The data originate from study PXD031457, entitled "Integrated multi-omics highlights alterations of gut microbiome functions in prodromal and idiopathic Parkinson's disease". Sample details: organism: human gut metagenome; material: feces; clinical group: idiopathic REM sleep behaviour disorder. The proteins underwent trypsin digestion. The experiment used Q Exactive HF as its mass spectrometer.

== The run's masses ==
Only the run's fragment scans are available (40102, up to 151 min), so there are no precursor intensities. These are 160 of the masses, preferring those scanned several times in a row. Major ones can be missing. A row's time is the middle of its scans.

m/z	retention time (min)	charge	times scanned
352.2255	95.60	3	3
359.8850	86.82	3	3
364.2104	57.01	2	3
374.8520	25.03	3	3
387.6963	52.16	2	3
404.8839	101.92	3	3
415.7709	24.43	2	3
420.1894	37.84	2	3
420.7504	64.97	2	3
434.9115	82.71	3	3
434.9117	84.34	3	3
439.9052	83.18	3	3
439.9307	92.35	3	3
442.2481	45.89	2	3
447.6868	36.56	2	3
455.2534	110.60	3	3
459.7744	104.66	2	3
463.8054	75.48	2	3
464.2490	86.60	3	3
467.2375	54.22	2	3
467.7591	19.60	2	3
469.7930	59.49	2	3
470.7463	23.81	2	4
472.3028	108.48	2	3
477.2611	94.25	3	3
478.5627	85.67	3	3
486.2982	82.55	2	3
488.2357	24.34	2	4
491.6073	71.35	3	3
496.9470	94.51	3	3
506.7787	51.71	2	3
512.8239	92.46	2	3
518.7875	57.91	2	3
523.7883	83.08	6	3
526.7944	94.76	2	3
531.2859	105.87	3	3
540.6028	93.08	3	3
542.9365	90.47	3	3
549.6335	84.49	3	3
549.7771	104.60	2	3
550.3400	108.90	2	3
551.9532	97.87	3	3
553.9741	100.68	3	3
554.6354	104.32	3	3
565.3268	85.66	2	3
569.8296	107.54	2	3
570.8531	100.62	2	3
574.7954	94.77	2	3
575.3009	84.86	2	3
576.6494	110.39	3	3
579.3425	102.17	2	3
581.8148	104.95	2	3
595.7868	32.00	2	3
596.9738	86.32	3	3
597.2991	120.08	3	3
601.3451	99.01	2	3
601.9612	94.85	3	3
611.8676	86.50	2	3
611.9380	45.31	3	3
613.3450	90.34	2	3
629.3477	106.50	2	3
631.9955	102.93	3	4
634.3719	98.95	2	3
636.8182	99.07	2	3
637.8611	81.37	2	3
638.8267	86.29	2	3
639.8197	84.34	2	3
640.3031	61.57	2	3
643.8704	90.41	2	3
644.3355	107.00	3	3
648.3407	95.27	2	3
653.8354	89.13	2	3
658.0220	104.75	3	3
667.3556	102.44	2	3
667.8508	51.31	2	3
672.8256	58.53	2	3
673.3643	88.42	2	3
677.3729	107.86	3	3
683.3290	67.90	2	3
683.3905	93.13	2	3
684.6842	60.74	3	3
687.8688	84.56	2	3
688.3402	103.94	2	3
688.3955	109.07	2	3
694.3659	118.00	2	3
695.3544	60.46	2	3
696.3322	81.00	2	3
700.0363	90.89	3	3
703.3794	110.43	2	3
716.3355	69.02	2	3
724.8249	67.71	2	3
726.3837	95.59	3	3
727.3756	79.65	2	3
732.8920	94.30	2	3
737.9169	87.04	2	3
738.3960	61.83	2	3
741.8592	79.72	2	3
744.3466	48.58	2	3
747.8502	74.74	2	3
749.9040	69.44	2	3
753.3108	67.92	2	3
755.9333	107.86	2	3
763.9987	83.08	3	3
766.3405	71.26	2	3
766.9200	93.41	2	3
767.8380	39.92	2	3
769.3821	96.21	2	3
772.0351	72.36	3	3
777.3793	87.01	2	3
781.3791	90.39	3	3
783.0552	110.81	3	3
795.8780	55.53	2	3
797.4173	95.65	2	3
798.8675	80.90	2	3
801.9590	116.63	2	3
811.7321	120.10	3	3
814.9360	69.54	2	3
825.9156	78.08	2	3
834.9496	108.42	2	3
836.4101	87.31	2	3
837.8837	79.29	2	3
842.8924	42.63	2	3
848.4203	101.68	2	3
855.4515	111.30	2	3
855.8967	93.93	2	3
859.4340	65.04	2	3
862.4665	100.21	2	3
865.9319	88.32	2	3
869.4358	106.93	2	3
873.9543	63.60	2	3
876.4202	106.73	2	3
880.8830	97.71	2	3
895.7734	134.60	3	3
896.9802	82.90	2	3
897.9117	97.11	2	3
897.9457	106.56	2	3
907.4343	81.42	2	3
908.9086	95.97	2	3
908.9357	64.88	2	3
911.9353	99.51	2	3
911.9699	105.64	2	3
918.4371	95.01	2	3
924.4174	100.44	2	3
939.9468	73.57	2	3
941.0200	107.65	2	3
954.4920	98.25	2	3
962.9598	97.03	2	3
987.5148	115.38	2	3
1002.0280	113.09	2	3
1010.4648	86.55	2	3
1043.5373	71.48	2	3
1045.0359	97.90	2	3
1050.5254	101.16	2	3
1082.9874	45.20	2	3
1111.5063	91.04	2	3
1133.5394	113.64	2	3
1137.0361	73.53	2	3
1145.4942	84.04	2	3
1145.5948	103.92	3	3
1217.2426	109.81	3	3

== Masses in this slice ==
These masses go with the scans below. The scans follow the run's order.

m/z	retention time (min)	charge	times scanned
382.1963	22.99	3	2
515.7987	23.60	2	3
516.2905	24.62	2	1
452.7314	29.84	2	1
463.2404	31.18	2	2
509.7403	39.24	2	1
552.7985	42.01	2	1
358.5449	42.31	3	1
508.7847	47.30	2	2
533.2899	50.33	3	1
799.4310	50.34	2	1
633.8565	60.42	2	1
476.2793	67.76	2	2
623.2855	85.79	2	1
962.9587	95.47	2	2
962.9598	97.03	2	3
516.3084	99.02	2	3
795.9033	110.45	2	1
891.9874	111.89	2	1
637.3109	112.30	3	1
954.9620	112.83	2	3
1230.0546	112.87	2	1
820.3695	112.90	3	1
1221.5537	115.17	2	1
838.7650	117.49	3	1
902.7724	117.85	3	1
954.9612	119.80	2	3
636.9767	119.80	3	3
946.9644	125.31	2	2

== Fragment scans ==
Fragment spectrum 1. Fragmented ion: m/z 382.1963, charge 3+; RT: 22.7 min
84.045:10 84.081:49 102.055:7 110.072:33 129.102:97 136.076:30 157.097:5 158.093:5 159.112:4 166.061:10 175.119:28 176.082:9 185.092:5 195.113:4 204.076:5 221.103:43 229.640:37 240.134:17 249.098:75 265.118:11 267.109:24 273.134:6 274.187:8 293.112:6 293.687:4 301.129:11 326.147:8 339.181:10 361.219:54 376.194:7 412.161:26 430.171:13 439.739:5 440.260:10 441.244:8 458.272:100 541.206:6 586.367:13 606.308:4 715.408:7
Peptide call: EHYEKPSVR [high, 99%]
Annotation:
ion	m/z
y1	175.119
y2	274.187
y3	361.219
y4	458.272
y4²⁺	229.640
y5	586.367
y5²⁺	293.687
y6	715.408
y7²⁺	439.739
y8³⁺	339.181
b2	267.109
b3	430.171
y1-NH3	158.093
y4-H2O	440.260
y4-NH3	441.244
b2-H2O	249.098
b3-H2O	412.161
b4-H2O	541.206
a1	102.055
prec-H2O³⁺	376.194
PS-CO internal	157.097
PS internal	185.092
YE-CO internal	265.118
HY-CO internal	273.134
YE internal	293.112
HY internal	301.129
immonium E-H2O	84.045
immonium K-NH3	84.081
immonium H	110.072
immonium Y	136.076

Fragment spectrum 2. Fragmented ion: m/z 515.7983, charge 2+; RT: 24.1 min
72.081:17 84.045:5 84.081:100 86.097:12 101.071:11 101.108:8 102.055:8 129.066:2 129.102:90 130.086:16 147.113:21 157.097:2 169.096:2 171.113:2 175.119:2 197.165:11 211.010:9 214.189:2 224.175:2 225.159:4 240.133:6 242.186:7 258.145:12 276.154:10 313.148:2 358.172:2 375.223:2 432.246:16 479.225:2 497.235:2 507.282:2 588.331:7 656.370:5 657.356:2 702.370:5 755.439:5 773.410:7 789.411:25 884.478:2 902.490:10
Peptide call: KLSNGVGVEK [high, 99%]
Annotation:
ion	m/z
y1	147.113
y2	276.154
y3	375.223
y4	432.246
y6	588.331
y7	702.370
y8	789.411
y9	902.490
b2	242.186
b7	656.370
b8	755.439
b9	884.478
y1-H2O	129.102
y1-NH3	130.086
y2-H2O	258.145
b2-H2O	224.175
b2-NH3	225.159
a1	101.108
a2	214.189
prec-NH3²⁺	507.282
GV internal	157.097
SNGV internal	358.172
immonium V	72.081
immonium E-H2O	84.045
immonium K-NH3	84.081
immonium L/I	86.097
immonium E	102.055

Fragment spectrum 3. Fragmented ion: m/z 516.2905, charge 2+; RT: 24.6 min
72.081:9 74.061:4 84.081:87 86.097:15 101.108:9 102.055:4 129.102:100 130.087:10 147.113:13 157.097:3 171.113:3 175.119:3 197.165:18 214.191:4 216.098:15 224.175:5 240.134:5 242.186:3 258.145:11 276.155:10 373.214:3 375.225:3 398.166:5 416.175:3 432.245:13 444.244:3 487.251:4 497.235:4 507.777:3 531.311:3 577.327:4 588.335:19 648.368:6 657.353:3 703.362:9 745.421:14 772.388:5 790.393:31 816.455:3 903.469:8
Against scan 2, the neutral mass is about 0.98 Da heavier. The peaks in common include scan 2's b2, y1, y2, y3, y4 and y6. Moved by the same mass: scan 2's b7 to 657.353, y7 to 703.362, y8 to 790.393, y9 to 903.469.
Peptide call: KLSN[Deamidated]GVGVEK [high, 99%]
Annotation:
ion	m/z
y1	147.113
y2	276.155
y3	375.225
y4	432.245
y5	531.311
y6	588.335
y7	703.362
y8	790.393
y9	903.469
b2	242.186
b4	444.244
b7	657.353
y1-H2O	129.102
y1-NH3	130.087
y2-H2O	258.145
y8-H2O	772.388
b2-H2O	224.175
a1	101.108
a2	214.191
prec-NH3²⁺	507.777
immonium V	72.081
immonium K-NH3	84.081
immonium L/I	86.097
immonium E	102.055

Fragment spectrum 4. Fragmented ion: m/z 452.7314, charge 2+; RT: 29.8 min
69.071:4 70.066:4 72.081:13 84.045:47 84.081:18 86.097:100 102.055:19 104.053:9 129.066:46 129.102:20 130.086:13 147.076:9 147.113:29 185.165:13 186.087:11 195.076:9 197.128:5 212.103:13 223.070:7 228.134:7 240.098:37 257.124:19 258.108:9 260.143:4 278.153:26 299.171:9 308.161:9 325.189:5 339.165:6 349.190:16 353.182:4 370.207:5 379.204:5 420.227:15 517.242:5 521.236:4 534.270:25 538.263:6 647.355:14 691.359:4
Peptide call: EQINAAMK [high, 99%]
Annotation:
ion	m/z
y1	147.113
y2	278.153
y3	349.190
y4	420.227
y5	534.270
y6	647.355
b2	258.108
y1-H2O	129.102
y1-NH3	130.086
y2-H2O	260.143
y5-NH3	517.242
b2-H2O	240.098
b3-H2O	353.182
b5-H2O	538.263
a1	102.055
NA internal	186.087
IN internal	228.134
NAA internal	257.124
INA internal	299.171
INAA internal	370.207
immonium E-H2O	84.045
immonium K-NH3	84.081
immonium L/I	86.097
immonium M	104.053

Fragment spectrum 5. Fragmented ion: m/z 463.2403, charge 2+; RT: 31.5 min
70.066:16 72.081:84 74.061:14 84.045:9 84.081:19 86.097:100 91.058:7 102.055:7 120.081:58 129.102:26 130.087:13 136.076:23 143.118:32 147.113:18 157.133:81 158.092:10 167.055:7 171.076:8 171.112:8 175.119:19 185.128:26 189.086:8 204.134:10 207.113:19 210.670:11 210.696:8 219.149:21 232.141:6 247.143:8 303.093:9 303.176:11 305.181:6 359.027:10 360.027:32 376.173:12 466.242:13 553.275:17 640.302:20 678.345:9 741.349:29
Peptide call: ALTSSYAGR [high, 99%]
Annotation:
ion	m/z
y1	175.119
y2	232.141
y3	303.176
y4	466.242
y5	553.275
y6	640.302
y7	741.349
b2	185.128
y1-NH3	158.092
a2	157.133
TS-H2O internal	171.076
TS internal	189.086
immonium T	74.061
immonium L/I	86.097
immonium Y	136.076

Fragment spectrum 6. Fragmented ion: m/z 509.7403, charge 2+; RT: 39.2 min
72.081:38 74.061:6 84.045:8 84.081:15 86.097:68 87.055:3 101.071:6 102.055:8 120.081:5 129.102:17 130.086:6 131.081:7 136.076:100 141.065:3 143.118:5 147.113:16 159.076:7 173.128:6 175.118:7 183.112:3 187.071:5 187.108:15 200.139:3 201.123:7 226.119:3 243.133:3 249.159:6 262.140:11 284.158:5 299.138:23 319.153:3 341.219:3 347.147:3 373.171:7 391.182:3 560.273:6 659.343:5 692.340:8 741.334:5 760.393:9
Peptide call: YYTSIEDK [fairly high, 95%]
Annotation:
ion	m/z
y1	147.113
y2	262.140
y3	391.182
y6	692.340
y1-H2O	129.102
y1-NH3	130.086
y3-H2O	373.171
a2	299.138
SI-CO internal	173.128
SI-H2O internal	183.112
SI internal	201.123
IE internal	243.133
immonium T	74.061
immonium E-H2O	84.045
immonium K-NH3	84.081
immonium L/I	86.097
immonium E	102.055
immonium Y	136.076

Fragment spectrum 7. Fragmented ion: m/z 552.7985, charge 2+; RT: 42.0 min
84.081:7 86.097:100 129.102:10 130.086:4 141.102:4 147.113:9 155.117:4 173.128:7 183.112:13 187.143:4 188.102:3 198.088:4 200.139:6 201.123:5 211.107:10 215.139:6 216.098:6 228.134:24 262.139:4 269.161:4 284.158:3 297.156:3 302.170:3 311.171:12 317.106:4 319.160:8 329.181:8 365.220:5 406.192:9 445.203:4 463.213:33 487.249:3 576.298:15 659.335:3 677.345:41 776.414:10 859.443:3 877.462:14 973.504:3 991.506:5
Peptide call: INTVTIGSGDK [high, 99%]
Annotation:
ion	m/z
y1	147.113
y2	262.139
y3	319.160
y4	406.192
y5	463.213
y6	576.298
y7	677.345
y8	776.414
y9	877.462
y10	991.506
b2	228.134
b3	329.181
y1-H2O	129.102
y1-NH3	130.086
y5-H2O	445.203
y7-H2O	659.335
y9-H2O	859.443
y10-H2O²⁺	487.249
b2-NH3	211.107
b3-H2O	311.171
a2	200.139
TV-CO internal	173.128
TV-H2O internal	183.112
TI-CO internal	187.143
NT-CO internal	188.102
NT-H2O internal	198.088
TV internal	201.123
TI internal	215.139
NT internal	216.098
TVT-H2O internal	284.158
TVT internal	302.170
GSGD internal	317.106
immonium K-NH3	84.081
immonium L/I	86.097

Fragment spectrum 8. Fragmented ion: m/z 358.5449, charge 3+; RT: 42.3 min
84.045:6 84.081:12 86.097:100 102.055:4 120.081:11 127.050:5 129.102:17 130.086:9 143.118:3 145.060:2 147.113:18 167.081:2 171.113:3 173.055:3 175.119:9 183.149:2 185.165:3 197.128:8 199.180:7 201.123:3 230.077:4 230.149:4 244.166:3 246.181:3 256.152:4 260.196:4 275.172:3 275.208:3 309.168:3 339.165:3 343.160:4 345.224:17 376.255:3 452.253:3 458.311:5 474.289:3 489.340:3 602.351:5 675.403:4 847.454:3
Peptide call: ILGN[Deamidated]GELTKK [fairly high, 95%]
Annotation:
ion	m/z
y1	147.113
y2	275.208
y3	376.255
y4	489.340
y6	675.403
y8	847.454
y1-H2O	129.102
y1-NH3	130.086
a2	199.180
LG-CO internal	143.118
GN[Deamidated]-CO internal	145.060
LG internal	171.113
GN[Deamidated] internal	173.055
GN[Deamidated]G internal	230.077
TK internal	230.149
LGN[Deamidated]G internal	343.160
immonium E-H2O	84.045
immonium K-NH3	84.081
immonium L/I	86.097
immonium E	102.055

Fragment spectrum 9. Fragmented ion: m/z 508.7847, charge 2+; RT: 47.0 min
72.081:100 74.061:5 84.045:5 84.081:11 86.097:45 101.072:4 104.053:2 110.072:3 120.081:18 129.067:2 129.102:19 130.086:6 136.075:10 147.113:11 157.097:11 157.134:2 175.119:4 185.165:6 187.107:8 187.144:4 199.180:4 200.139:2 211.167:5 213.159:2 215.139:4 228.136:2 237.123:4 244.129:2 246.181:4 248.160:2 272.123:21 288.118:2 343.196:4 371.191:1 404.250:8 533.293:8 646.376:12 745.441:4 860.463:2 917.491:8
Peptide call: VGDVIEGTVK [high, 99%]
Annotation:
ion	m/z
y1	147.113
y2	246.181
y4	404.250
y5	533.293
y6	646.376
y7	745.441
y8	860.463
y9	917.491
b2	157.097
b3	272.123
b4	371.191
y1-NH3	130.086
a2	129.102
a3	244.129
a4	343.196
VI-CO internal	185.165
VI internal	213.159
EGT internal	288.118
immonium V	72.081
immonium T	74.061
immonium E-H2O	84.045
immonium K-NH3	84.081
immonium L/I	86.097

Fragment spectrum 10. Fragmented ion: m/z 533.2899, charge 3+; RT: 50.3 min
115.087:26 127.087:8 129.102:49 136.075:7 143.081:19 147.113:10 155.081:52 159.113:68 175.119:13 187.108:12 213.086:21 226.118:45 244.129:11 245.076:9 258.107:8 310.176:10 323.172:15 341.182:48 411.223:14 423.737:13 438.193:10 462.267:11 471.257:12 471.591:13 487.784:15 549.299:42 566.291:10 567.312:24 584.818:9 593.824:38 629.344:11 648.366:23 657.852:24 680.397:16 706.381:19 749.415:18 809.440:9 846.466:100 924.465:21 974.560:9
Peptide call: SVPGAPDKPTVSSVTR [high, 99%]
Annotation:
ion	m/z
y1	175.119
y4	462.267
y5	549.299
y6	648.366
y7	749.415
y8	846.466
y8²⁺	423.737
y9	974.560
y9²⁺	487.784
y11²⁺	593.824
y12²⁺	629.344
y13²⁺	657.852
y14²⁺	706.381
y14³⁺	471.257
b2	187.108
b4	341.182
y11-H2O²⁺	584.818
b4-H2O	323.172
a2	159.113
PG-CO internal	127.087
PG internal	155.081
PD internal	213.086
PGA internal	226.118
DK internal	244.129
PGAPDK internal	566.291
y14³⁺ M+1	471.591

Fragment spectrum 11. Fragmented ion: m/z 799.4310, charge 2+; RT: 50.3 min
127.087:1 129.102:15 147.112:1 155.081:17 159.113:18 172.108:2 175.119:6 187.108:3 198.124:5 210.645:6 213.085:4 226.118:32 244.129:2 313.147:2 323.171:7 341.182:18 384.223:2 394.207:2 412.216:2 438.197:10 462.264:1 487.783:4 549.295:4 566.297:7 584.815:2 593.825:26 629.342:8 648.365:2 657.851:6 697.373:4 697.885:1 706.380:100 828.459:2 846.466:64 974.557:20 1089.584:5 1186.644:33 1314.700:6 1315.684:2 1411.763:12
Same neutral mass as scan 10, in a different charge state and at about the same time. Recurring here: scan 10's y6, y8, y9, y9²⁺, y11²⁺, y12²⁺, y13²⁺ and y14²⁺.
Peptide call: SVPGAPDKPTVSSVTR [high, 99%]
Annotation:
ion	m/z
y1	175.119
y4	462.264
y5	549.295
y6	648.365
y8	846.466
y9	974.557
y9²⁺	487.783
y10	1089.584
y11	1186.644
y11²⁺	593.825
y12²⁺	629.342
y13	1314.700
y13²⁺	657.851
y14	1411.763
y14²⁺	706.380
b2	187.108
b4	341.182
b5	412.216
y8-H2O	828.459
y11-H2O²⁺	584.815
y14-H2O²⁺	697.373
b4-H2O	323.171
b5-H2O	394.207
a2	159.113
a5	384.223
PG-CO internal	127.087
PG internal	155.081
PD internal	213.085
PGA internal	226.118
DK internal	244.129
PGAPD internal	438.197

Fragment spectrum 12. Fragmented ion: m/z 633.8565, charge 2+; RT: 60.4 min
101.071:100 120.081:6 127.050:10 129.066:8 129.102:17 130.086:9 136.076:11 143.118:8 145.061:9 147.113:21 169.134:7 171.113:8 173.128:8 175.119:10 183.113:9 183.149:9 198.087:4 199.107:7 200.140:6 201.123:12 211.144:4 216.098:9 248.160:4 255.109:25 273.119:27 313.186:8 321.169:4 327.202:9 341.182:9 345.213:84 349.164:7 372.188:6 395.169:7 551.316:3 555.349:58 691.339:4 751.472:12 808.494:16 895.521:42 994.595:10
Peptide call: GSQVSGPVPLPTK [high, 99%]
Annotation:
ion	m/z
y1	147.113
y2	248.160
y3	345.213
y5	555.349
y7	751.472
y8	808.494
y9	895.521
y10	994.595
b2	145.061
b3	273.119
b4	372.188
y1-H2O	129.102
y1-NH3	130.086
y3-H2O	327.202
b2-H2O	127.050
b3-H2O	255.109
PT-CO internal	171.113
PL-CO internal	183.149
SQ-H2O internal	198.087
PT internal	199.107
PL internal	211.144
SQ internal	216.098
VSGP internal	341.182
immonium Q	101.071

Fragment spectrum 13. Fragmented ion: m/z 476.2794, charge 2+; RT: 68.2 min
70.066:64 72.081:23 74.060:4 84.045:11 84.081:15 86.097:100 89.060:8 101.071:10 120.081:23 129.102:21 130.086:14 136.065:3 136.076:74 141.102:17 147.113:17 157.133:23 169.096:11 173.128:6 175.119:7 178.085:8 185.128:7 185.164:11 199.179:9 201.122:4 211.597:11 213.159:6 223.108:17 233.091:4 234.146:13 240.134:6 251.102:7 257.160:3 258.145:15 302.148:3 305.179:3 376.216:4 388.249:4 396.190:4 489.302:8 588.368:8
Peptide call: YSLVIASAK [medium, 75%]; or YSLVLAASK [very low, 15%]
Different peptides fit this precursor.
Annotation (top candidate):
ion	m/z
y1	147.113
y3	305.179
y4	376.216
y5	489.302
y6	588.368
b2	251.102
y1-H2O	129.102
y1-NH3	130.086
y2-NH3	201.122
b2-H2O	233.091
a2	223.108
IA-CO internal	157.133
IA internal	185.128
LV-CO internal	185.164
LV internal	213.159
immonium V	72.081
immonium K-NH3	84.081
immonium L/I	86.097
immonium Y	136.076

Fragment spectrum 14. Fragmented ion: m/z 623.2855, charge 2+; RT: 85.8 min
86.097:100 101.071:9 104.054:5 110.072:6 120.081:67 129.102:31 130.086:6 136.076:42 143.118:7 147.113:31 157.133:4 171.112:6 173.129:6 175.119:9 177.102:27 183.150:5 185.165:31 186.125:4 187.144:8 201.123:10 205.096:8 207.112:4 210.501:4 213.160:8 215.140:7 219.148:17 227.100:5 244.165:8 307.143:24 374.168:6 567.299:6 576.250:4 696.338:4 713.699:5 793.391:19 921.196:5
Peptide call: GFM[Oxidation]TPEFIC[Carbamidomethyl]K [high, 99%]
Annotation:
ion	m/z
y1	147.113
y2	307.143
y4	567.299
y5	696.338
y6	793.391
b2	205.096
y1-H2O	129.102
y1-NH3	130.086
a2	177.102
PE internal	227.100
PEF internal	374.168
immonium L/I	86.097
immonium M	104.054
immonium F	120.081

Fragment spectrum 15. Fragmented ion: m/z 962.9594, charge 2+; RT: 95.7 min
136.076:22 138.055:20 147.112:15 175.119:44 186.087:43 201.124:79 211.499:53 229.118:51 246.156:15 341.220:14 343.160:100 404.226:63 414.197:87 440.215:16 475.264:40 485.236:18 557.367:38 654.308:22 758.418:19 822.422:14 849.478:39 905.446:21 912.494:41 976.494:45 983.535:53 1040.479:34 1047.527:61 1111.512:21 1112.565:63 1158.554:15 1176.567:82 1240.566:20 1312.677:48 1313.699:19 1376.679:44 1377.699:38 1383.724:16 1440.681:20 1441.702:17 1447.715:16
Peptide call: DLNAASLEAAM[Oxidation]SM[Oxidation]IAGTAR [high, 99%]
Annotation:
ion	m/z
y1	175.119
y2	246.156
y4	404.226
y5	475.264
y8	822.422
y10	1040.479
y12	1240.566
y14	1440.681
y18²⁺	905.446
b2	229.118
b3	343.160
b4	414.197
b5	485.236
y8-CH4SO	758.418
y10-CH4SO	976.494
y11-CH4SO	1047.527
y12-CH4SO	1176.567
y14-CH4SO	1376.679
y15-CH4SO	1447.715
a2	201.124
NA internal	186.087

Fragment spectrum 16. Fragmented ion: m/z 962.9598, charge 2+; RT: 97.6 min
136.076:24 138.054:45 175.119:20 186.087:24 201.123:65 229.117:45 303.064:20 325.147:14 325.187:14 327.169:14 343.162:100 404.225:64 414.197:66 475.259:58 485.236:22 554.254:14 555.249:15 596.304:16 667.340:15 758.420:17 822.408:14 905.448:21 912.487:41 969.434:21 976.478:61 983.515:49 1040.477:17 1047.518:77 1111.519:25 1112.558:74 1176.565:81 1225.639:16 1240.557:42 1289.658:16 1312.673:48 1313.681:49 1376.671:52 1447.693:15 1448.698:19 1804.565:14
The same precursor as scan 15, but 2 min later. Recurring here: that scan's b5, y1, y4, y5, y8, y10, y12 and y18²⁺.
Peptide call: DLNAASLEAAM[Oxidation]SM[Oxidation]IAGTAR [high, 99%]
Annotation:
ion	m/z
y1	175.119
y4	404.225
y5	475.259
y8	822.408
y9	969.434
y10	1040.477
y11	1111.519
y12	1240.557
y18²⁺	905.448
b2	229.117
b3	343.162
b4	414.197
b5	485.236
y10-CH4SO	976.478
y11-CH4SO	1047.518
y12-CH4SO	1176.565
y14-CH4SO	1376.671
b3-H2O	325.147
b6-H2O	554.254
b6-NH3	555.249
b7-H2O	667.340
a2	201.123
NA internal	186.087

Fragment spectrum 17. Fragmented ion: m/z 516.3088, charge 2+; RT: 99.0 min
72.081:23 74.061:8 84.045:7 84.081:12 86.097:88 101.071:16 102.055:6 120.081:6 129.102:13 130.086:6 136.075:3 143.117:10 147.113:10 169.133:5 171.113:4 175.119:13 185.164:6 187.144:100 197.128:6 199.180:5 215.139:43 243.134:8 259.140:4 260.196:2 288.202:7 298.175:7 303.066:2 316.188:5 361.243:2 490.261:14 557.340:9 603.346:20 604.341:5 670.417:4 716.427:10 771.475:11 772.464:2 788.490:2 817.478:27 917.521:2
Peptide call: TLTLLS[Formyl]VTR [medium, 80%]; or TLTLLSVT[Formyl]R [very low, 10%]
The doubt is over which residue is modified.
Annotation (top candidate):
ion	m/z
y1	175.119
y4	490.261
y5	603.346
y6	716.427
y7	817.478
b2	215.139
b3	316.188
y2-NH3	259.140
b2-H2O	197.128
b3-H2O	298.175
a1	74.061
a2	187.144
immonium V	72.081
immonium L/I	86.097

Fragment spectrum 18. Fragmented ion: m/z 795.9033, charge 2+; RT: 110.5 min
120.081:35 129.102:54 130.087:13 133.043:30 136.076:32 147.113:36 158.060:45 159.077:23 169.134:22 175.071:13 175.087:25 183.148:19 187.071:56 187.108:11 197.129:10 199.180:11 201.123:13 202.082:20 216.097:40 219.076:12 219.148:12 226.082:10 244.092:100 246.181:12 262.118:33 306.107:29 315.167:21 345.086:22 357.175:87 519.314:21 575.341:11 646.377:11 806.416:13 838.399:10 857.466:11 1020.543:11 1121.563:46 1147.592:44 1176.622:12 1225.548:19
Peptide call: GEVSAGAMELALSEVK [fairly high, 90%]
Annotation:
ion	m/z
y1	147.113
y2	246.181
y5	575.341
y6	646.377
y11	1147.592
b2	187.071
y1-H2O	129.102
y1-NH3	130.087
a2	159.077

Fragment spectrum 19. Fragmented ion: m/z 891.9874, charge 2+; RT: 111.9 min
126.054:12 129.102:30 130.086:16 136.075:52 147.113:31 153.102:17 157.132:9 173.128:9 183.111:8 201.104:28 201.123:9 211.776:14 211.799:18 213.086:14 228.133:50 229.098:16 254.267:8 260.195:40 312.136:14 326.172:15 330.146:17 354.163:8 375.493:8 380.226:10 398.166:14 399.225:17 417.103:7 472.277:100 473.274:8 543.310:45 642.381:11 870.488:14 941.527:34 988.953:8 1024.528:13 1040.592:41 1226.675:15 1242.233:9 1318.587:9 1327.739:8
Peptide call: INPMTSVVAVEVAPDLK [high, 99%]
Annotation:
ion	m/z
y1	147.113
y2	260.195
y4	472.277
y5	543.310
y6	642.381
y8	870.488
y9	941.527
y10	1040.592
y13	1327.739
b2	228.133
y1-H2O	129.102
y1-NH3	130.086
PM-CO internal	201.104
PD internal	213.086
PM internal	229.098
PMT-H2O internal	312.136
PMT internal	330.146
VAVE internal	399.225

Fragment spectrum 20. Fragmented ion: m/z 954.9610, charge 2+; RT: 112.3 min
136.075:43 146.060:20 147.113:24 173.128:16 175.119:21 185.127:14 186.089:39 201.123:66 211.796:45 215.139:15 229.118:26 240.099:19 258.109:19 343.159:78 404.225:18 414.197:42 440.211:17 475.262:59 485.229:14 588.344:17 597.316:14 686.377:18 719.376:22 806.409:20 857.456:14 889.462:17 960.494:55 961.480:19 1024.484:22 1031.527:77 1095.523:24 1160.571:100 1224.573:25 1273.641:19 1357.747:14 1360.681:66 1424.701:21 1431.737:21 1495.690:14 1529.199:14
Compared with scan 15, this peptide measures about 16.00 Da lighter. Recurring here: scan 15's b2, b3, b4, b5, y1, y4 and y5. Shifted by that mass: scan 15's y8 to 806.409, y10 to 1024.484, y12 to 1224.573, y14 to 1424.701.
Peptide call: DLNAASLEAAM[Oxidation]SMIAGTAR [high, 99%]
Annotation:
ion	m/z
y1	175.119
y4	404.225
y5	475.262
y6	588.344
y7	719.376
y8	806.409
y10	1024.484
y11	1095.523
y12	1224.573
y14	1424.701
b2	229.118
b3	343.159
b4	414.197
b5	485.229
y10-CH4SO	960.494
y11-CH4SO	1031.527
y12-CH4SO	1160.571
y14-CH4SO	1360.681
a2	201.123

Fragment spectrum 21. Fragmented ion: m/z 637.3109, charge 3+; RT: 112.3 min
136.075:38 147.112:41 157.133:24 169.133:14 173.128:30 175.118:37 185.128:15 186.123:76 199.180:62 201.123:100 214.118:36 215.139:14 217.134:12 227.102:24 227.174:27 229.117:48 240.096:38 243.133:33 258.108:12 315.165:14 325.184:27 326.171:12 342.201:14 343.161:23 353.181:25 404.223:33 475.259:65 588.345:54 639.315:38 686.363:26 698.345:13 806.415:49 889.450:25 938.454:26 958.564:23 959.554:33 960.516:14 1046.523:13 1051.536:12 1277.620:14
Peptide call: DLNAASLEAAM[Oxidation]SMIAGTAR isolated at M+1 [fairly high, 90%]
Annotation:
ion	m/z
y1	175.118
y4	404.223
y5	475.259
y6	588.345
y8	806.415
b2	229.117
b3	343.161
y9-CH4SO	889.450
b10-H2O	938.454
a2	201.123
a3	315.165

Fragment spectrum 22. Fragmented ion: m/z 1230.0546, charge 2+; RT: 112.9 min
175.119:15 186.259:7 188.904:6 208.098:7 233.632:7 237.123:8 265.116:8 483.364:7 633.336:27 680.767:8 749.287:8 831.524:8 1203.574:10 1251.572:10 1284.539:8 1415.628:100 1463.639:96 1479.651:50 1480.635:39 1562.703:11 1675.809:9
Peptide call: TYM[Oxidation]DQGALVPDELTC[Carbamidomethyl]DLVMDR isolated at M+1 [medium, 80%]; or TYMDQGALVP[Oxidation]DELTC[Carbamidomethyl]DLVMDR isolated at M+1 [very low, 5%]
The doubt is over which residue is modified.
Annotation (top candidate):
ion	m/z
y1	175.119
y5	633.336
y10	1251.572
y12	1463.639
y13	1562.703
y14	1675.809
b2	265.116
a2	237.123

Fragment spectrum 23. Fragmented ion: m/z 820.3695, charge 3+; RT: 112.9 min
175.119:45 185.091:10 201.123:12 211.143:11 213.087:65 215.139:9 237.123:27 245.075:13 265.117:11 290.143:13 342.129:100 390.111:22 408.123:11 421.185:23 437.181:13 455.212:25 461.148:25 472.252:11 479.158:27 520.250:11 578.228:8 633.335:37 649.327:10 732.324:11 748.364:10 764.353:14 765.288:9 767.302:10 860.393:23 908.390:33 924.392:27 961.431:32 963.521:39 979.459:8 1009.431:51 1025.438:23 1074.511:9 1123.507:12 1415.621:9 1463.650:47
Peptide call: TYM[Oxidation]DQGALVPDELTC[Carbamidomethyl]DLVMDR isolated at M+1 [high, 98%]
Annotation:
ion	m/z
y1	175.119
y2	290.143
y3	421.185
y4	520.250
y5	633.335
y6	748.364
y7	908.390
y8	1009.431
y12	1463.650
y12²⁺	732.324
b2	265.117
b7-H2O	765.288
a2	237.123
PDE internal	342.129
PDEL internal	455.212

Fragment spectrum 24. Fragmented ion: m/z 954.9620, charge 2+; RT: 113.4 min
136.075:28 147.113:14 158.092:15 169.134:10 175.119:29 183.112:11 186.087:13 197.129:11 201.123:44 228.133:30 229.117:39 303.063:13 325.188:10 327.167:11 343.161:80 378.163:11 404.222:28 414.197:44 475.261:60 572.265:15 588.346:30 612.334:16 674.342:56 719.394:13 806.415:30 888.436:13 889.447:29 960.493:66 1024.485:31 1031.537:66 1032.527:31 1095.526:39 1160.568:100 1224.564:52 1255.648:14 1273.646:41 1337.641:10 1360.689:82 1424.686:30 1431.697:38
The same precursor as scan 20. Shared peaks include that scan's y4, y5, y6, y8, y10, y11, y12 and y14.
Peptide call: DLNAASLEAAM[Oxidation]SMIAGTAR [high, 99%]
Annotation:
ion	m/z
y1	175.119
y4	404.222
y5	475.261
y6	588.346
y7	719.394
y8	806.415
y10	1024.485
y11	1095.526
y12	1224.564
y13	1337.641
y14	1424.686
b2	229.117
b3	343.161
b4	414.197
b6	572.265
y1-NH3	158.092
y10-CH4SO	960.493
y12-CH4SO	1160.568
y13-CH4SO	1273.646
y14-CH4SO	1360.689
y18-H2O²⁺	888.436
a2	201.123
NA internal	186.087
LN internal	228.133

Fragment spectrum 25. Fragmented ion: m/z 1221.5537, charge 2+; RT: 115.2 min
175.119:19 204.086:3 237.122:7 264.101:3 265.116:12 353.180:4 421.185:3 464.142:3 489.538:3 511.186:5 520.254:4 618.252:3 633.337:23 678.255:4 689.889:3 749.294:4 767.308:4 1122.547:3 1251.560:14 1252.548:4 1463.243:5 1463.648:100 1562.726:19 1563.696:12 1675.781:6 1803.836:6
Peptide call: TYMDQGALVPDELTC[Carbamidomethyl]DLVMDR [high, 99%]
Annotation:
ion	m/z
y1	175.119
y3	421.185
y4	520.254
y5	633.337
y9	1122.547
y10	1251.560
y12	1463.648
y13	1562.726
y14	1675.781
y16	1803.836
b2	265.116
b4	511.186
b7	767.308
b6-H2O	678.255
b7-H2O	749.294
a2	237.122

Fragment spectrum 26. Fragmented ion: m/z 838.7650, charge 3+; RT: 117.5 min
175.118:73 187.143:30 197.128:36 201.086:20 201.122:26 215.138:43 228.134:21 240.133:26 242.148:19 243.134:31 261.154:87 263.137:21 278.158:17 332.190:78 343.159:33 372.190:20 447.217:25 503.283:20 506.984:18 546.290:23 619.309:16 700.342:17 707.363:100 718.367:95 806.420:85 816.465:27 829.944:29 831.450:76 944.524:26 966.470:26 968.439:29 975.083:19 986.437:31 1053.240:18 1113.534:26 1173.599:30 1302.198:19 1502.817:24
Peptide call: ITEGSPASDAGLQLNDIITAVDGQK isolated at M+1 [fairly high, 90%]
Annotation:
ion	m/z
y3	332.190
y4	447.217
y5	546.290
y7	718.367
y8	831.450
y9	944.524
y11	1173.599
b2	215.138
b11	986.437
b2-H2O	197.128
b11-H2O	968.439
a2	187.143
AGL internal	242.148
LND internal	343.159

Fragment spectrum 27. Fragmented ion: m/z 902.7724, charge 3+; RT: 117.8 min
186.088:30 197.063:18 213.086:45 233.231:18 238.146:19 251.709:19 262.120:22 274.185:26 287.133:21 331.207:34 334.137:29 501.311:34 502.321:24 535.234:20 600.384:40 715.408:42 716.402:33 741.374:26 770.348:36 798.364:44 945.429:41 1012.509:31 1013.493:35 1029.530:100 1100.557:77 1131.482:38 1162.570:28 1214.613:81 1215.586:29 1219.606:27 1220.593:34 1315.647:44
Peptide call: DPATGAN[Deamidated]GLFGEFLTNAQGEDVVAGVR [fairly high, 90%]
Annotation:
ion	m/z
y2	274.185
y3	331.207
y5	501.311
y6	600.384
y7	715.408
y10	1029.530
y11	1100.557
y12	1214.613
y13	1315.647
b2	213.086
b9	798.364
b10	945.429
b12	1131.482
y10-NH3	1012.509
NA internal	186.088
TNA internal	287.133
FGE internal	334.137

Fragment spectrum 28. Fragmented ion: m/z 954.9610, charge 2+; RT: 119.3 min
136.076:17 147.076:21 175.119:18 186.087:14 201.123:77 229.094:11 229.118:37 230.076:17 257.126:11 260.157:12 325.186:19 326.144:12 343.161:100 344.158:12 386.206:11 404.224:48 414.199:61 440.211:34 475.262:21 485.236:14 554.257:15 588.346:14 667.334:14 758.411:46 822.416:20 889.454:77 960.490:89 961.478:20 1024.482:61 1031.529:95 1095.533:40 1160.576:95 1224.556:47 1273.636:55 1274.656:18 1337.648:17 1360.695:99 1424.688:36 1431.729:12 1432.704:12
Same precursor as scan 20, but 7 min later. A modification may sit on another residue here, which would move the fragments between the two sites. Shared peaks include scan 20's b5, y1, y4, y5, y6, y10, y11 and y14.
Peptide call: DLNAASLEAAMSM[Oxidation]IAGTAR [fairly high, 95%]
Annotation:
ion	m/z
y1	175.119
y4	404.224
y5	475.262
y6	588.346
y8	822.416
y10	1024.482
y11	1095.533
y13	1337.648
y14	1424.688
b2	229.118
b3	343.161
b4	414.199
b5	485.236
y8-CH4SO	758.411
y9-CH4SO	889.454
y10-CH4SO	960.490
y11-CH4SO	1031.529
y12-CH4SO	1160.576
y14-CH4SO	1360.695
y15-CH4SO	1431.729
b6-H2O	554.257
b7-H2O	667.334
a2	201.123
a4	386.206
NA internal	186.087
NAA internal	257.126
NAAS internal	344.158

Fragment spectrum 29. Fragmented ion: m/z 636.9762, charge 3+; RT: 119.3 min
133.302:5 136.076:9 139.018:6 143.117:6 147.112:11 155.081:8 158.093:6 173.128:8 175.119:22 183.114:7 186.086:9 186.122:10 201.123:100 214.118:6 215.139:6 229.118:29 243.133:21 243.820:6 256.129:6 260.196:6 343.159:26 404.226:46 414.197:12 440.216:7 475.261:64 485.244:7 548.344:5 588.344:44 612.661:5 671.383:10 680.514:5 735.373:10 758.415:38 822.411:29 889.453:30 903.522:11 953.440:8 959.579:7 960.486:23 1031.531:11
Same neutral mass as scan 20, in a different charge state, but 7 min later. A modification may sit on another residue here, which would move the fragments between the two sites. Recurring here: scan 20's b2, b3, b4, y1, y4, y5 and y6.
Peptide call: DLNAASLEAAMSM[Oxidation]IAGTAR [high, 99%]
Annotation:
ion	m/z
y1	175.119
y4	404.226
y5	475.261
y6	588.344
y7	735.373
y8	822.411
y9	953.440
b2	229.118
b3	343.159
b4	414.197
y1-NH3	158.093
y7-CH4SO	671.383
y8-CH4SO	758.415
y9-CH4SO	889.453
y10-CH4SO	960.486
y11-CH4SO	1031.531
a2	201.123
NA internal	186.086
LE-CO internal	215.139
LE internal	243.133

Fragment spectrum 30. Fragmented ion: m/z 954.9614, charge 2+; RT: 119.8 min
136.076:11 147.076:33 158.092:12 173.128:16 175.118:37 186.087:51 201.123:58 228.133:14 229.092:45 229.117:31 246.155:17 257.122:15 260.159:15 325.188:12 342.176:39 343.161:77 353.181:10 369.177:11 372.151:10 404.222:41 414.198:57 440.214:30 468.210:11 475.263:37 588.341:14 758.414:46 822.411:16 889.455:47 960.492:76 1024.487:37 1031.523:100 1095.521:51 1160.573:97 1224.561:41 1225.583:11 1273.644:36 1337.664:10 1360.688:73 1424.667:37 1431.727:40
Same precursor as scan 20, but 8 min later. A modification may sit on another residue here, which would move the fragments between the two sites. Shared peaks include scan 20's b4, y1, y4, y5, y6, y10, y11 and y12.
Peptide call: DLNAASLEAAMSM[Oxidation]IAGTAR [fairly high, 95%]
Annotation:
ion	m/z
y1	175.118
y2	246.155
y4	404.222
y5	475.263
y6	588.341
y8	822.411
y10	1024.487
y11	1095.521
y12	1224.561
y13	1337.664
y14	1424.667
b2	229.117
b3	343.161
b4	414.198
y1-NH3	158.092
y8-CH4SO	758.414
y9-CH4SO	889.455
y10-CH4SO	960.492
y11-CH4SO	1031.523
y12-CH4SO	1160.573
y13-CH4SO	1273.644
y14-CH4SO	1360.688
y15-CH4SO	1431.727
b5-NH3	468.210
a2	201.123
NA internal	186.087
LN internal	228.133
NAA internal	257.122

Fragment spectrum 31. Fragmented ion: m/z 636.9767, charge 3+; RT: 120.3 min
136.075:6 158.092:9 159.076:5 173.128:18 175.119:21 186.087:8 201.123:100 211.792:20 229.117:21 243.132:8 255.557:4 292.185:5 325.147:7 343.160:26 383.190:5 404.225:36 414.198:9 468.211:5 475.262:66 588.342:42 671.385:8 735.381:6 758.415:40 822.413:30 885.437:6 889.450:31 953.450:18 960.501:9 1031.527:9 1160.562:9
The same neutral mass as scan 30, in a different charge state. The peaks in common include scan 30's b2, b3, b4, y1, y4, y5, y6 and y8.
Peptide call: DLNAASLEAAMSM[Oxidation]IAGTAR [high, 99%]
Annotation:
ion	m/z
y1	175.119
y4	404.225
y5	475.262
y6	588.342
y7	735.381
y8	822.413
y9	953.450
b2	229.117
b3	343.160
b4	414.198
b9	885.437
y1-NH3	158.092
y7-CH4SO	671.385
y8-CH4SO	758.415
y9-CH4SO	889.450
y11-CH4SO	1031.527
b3-H2O	325.147
b5-NH3	468.211
a2	201.123
AS internal	159.076
NA internal	186.087
LE internal	243.132

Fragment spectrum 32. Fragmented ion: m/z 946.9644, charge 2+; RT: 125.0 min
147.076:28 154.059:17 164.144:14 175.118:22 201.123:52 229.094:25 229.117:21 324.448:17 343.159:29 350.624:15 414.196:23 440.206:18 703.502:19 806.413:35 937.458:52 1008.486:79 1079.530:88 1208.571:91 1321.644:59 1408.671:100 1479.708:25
Compared with scan 29, the neutral mass is about 15.99 Da lighter. Recurring here: that scan's b2, b3, b4 and y1. Shifted by that mass: that scan's y8 to 806.413, y9 to 937.458.
Peptide call: DLNAASLEAAMSMIAGTAR [high, 99%]
Annotation:
ion	m/z
y1	175.118
y8	806.413
y9	937.458
y10	1008.486
y11	1079.530
y12	1208.571
y13	1321.644
y14	1408.671
y15	1479.708
b2	229.117
b3	343.159
b4	414.196
a2	201.123

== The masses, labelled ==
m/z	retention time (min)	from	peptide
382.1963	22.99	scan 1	EHYEKPSVR
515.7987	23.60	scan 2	KLSNGVGVEK
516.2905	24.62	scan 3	KLSN[Deamidated]GVGVEK
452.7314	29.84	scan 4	EQINAAMK
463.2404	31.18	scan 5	ALTSSYAGR
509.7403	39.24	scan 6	YYTSIEDK
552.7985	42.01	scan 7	INTVTIGSGDK
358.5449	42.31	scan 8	ILGN[Deamidated]GELTKK
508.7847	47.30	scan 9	VGDVIEGTVK
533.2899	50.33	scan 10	SVPGAPDKPTVSSVTR
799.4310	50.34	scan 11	SVPGAPDKPTVSSVTR
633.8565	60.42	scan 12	GSQVSGPVPLPTK
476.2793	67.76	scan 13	YSLVIASAK (uncertain)
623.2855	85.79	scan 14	GFM[Oxidation]TPEFIC[Carbamidomethyl]K
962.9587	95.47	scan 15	DLNAASLEAAM[Oxidation]SM[Oxidation]IAGTAR
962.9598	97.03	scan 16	DLNAASLEAAM[Oxidation]SM[Oxidation]IAGTAR
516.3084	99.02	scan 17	TLTLLS[Formyl]VTR (site uncertain)
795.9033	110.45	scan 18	GEVSAGAMELALSEVK
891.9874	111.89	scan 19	INPMTSVVAVEVAPDLK
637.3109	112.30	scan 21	DLNAASLEAAM[Oxidation]SMIAGTAR isolated at M+1
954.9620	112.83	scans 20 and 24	DLNAASLEAAM[Oxidation]SMIAGTAR
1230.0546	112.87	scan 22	TYM[Oxidation]DQGALVPDELTC[Carbamidomethyl]DLVMDR isolated at M+1 (site uncertain)
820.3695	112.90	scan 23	TYM[Oxidation]DQGALVPDELTC[Carbamidomethyl]DLVMDR isolated at M+1
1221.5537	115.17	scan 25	TYMDQGALVPDELTC[Carbamidomethyl]DLVMDR
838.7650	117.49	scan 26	ITEGSPASDAGLQLNDIITAVDGQK isolated at M+1
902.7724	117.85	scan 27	DPATGAN[Deamidated]GLFGEFLTNAQGEDVVAGVR
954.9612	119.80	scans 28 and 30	DLNAASLEAAMSM[Oxidation]IAGTAR
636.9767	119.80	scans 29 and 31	DLNAASLEAAMSM[Oxidation]IAGTAR
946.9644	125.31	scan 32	DLNAASLEAAMSMIAGTAR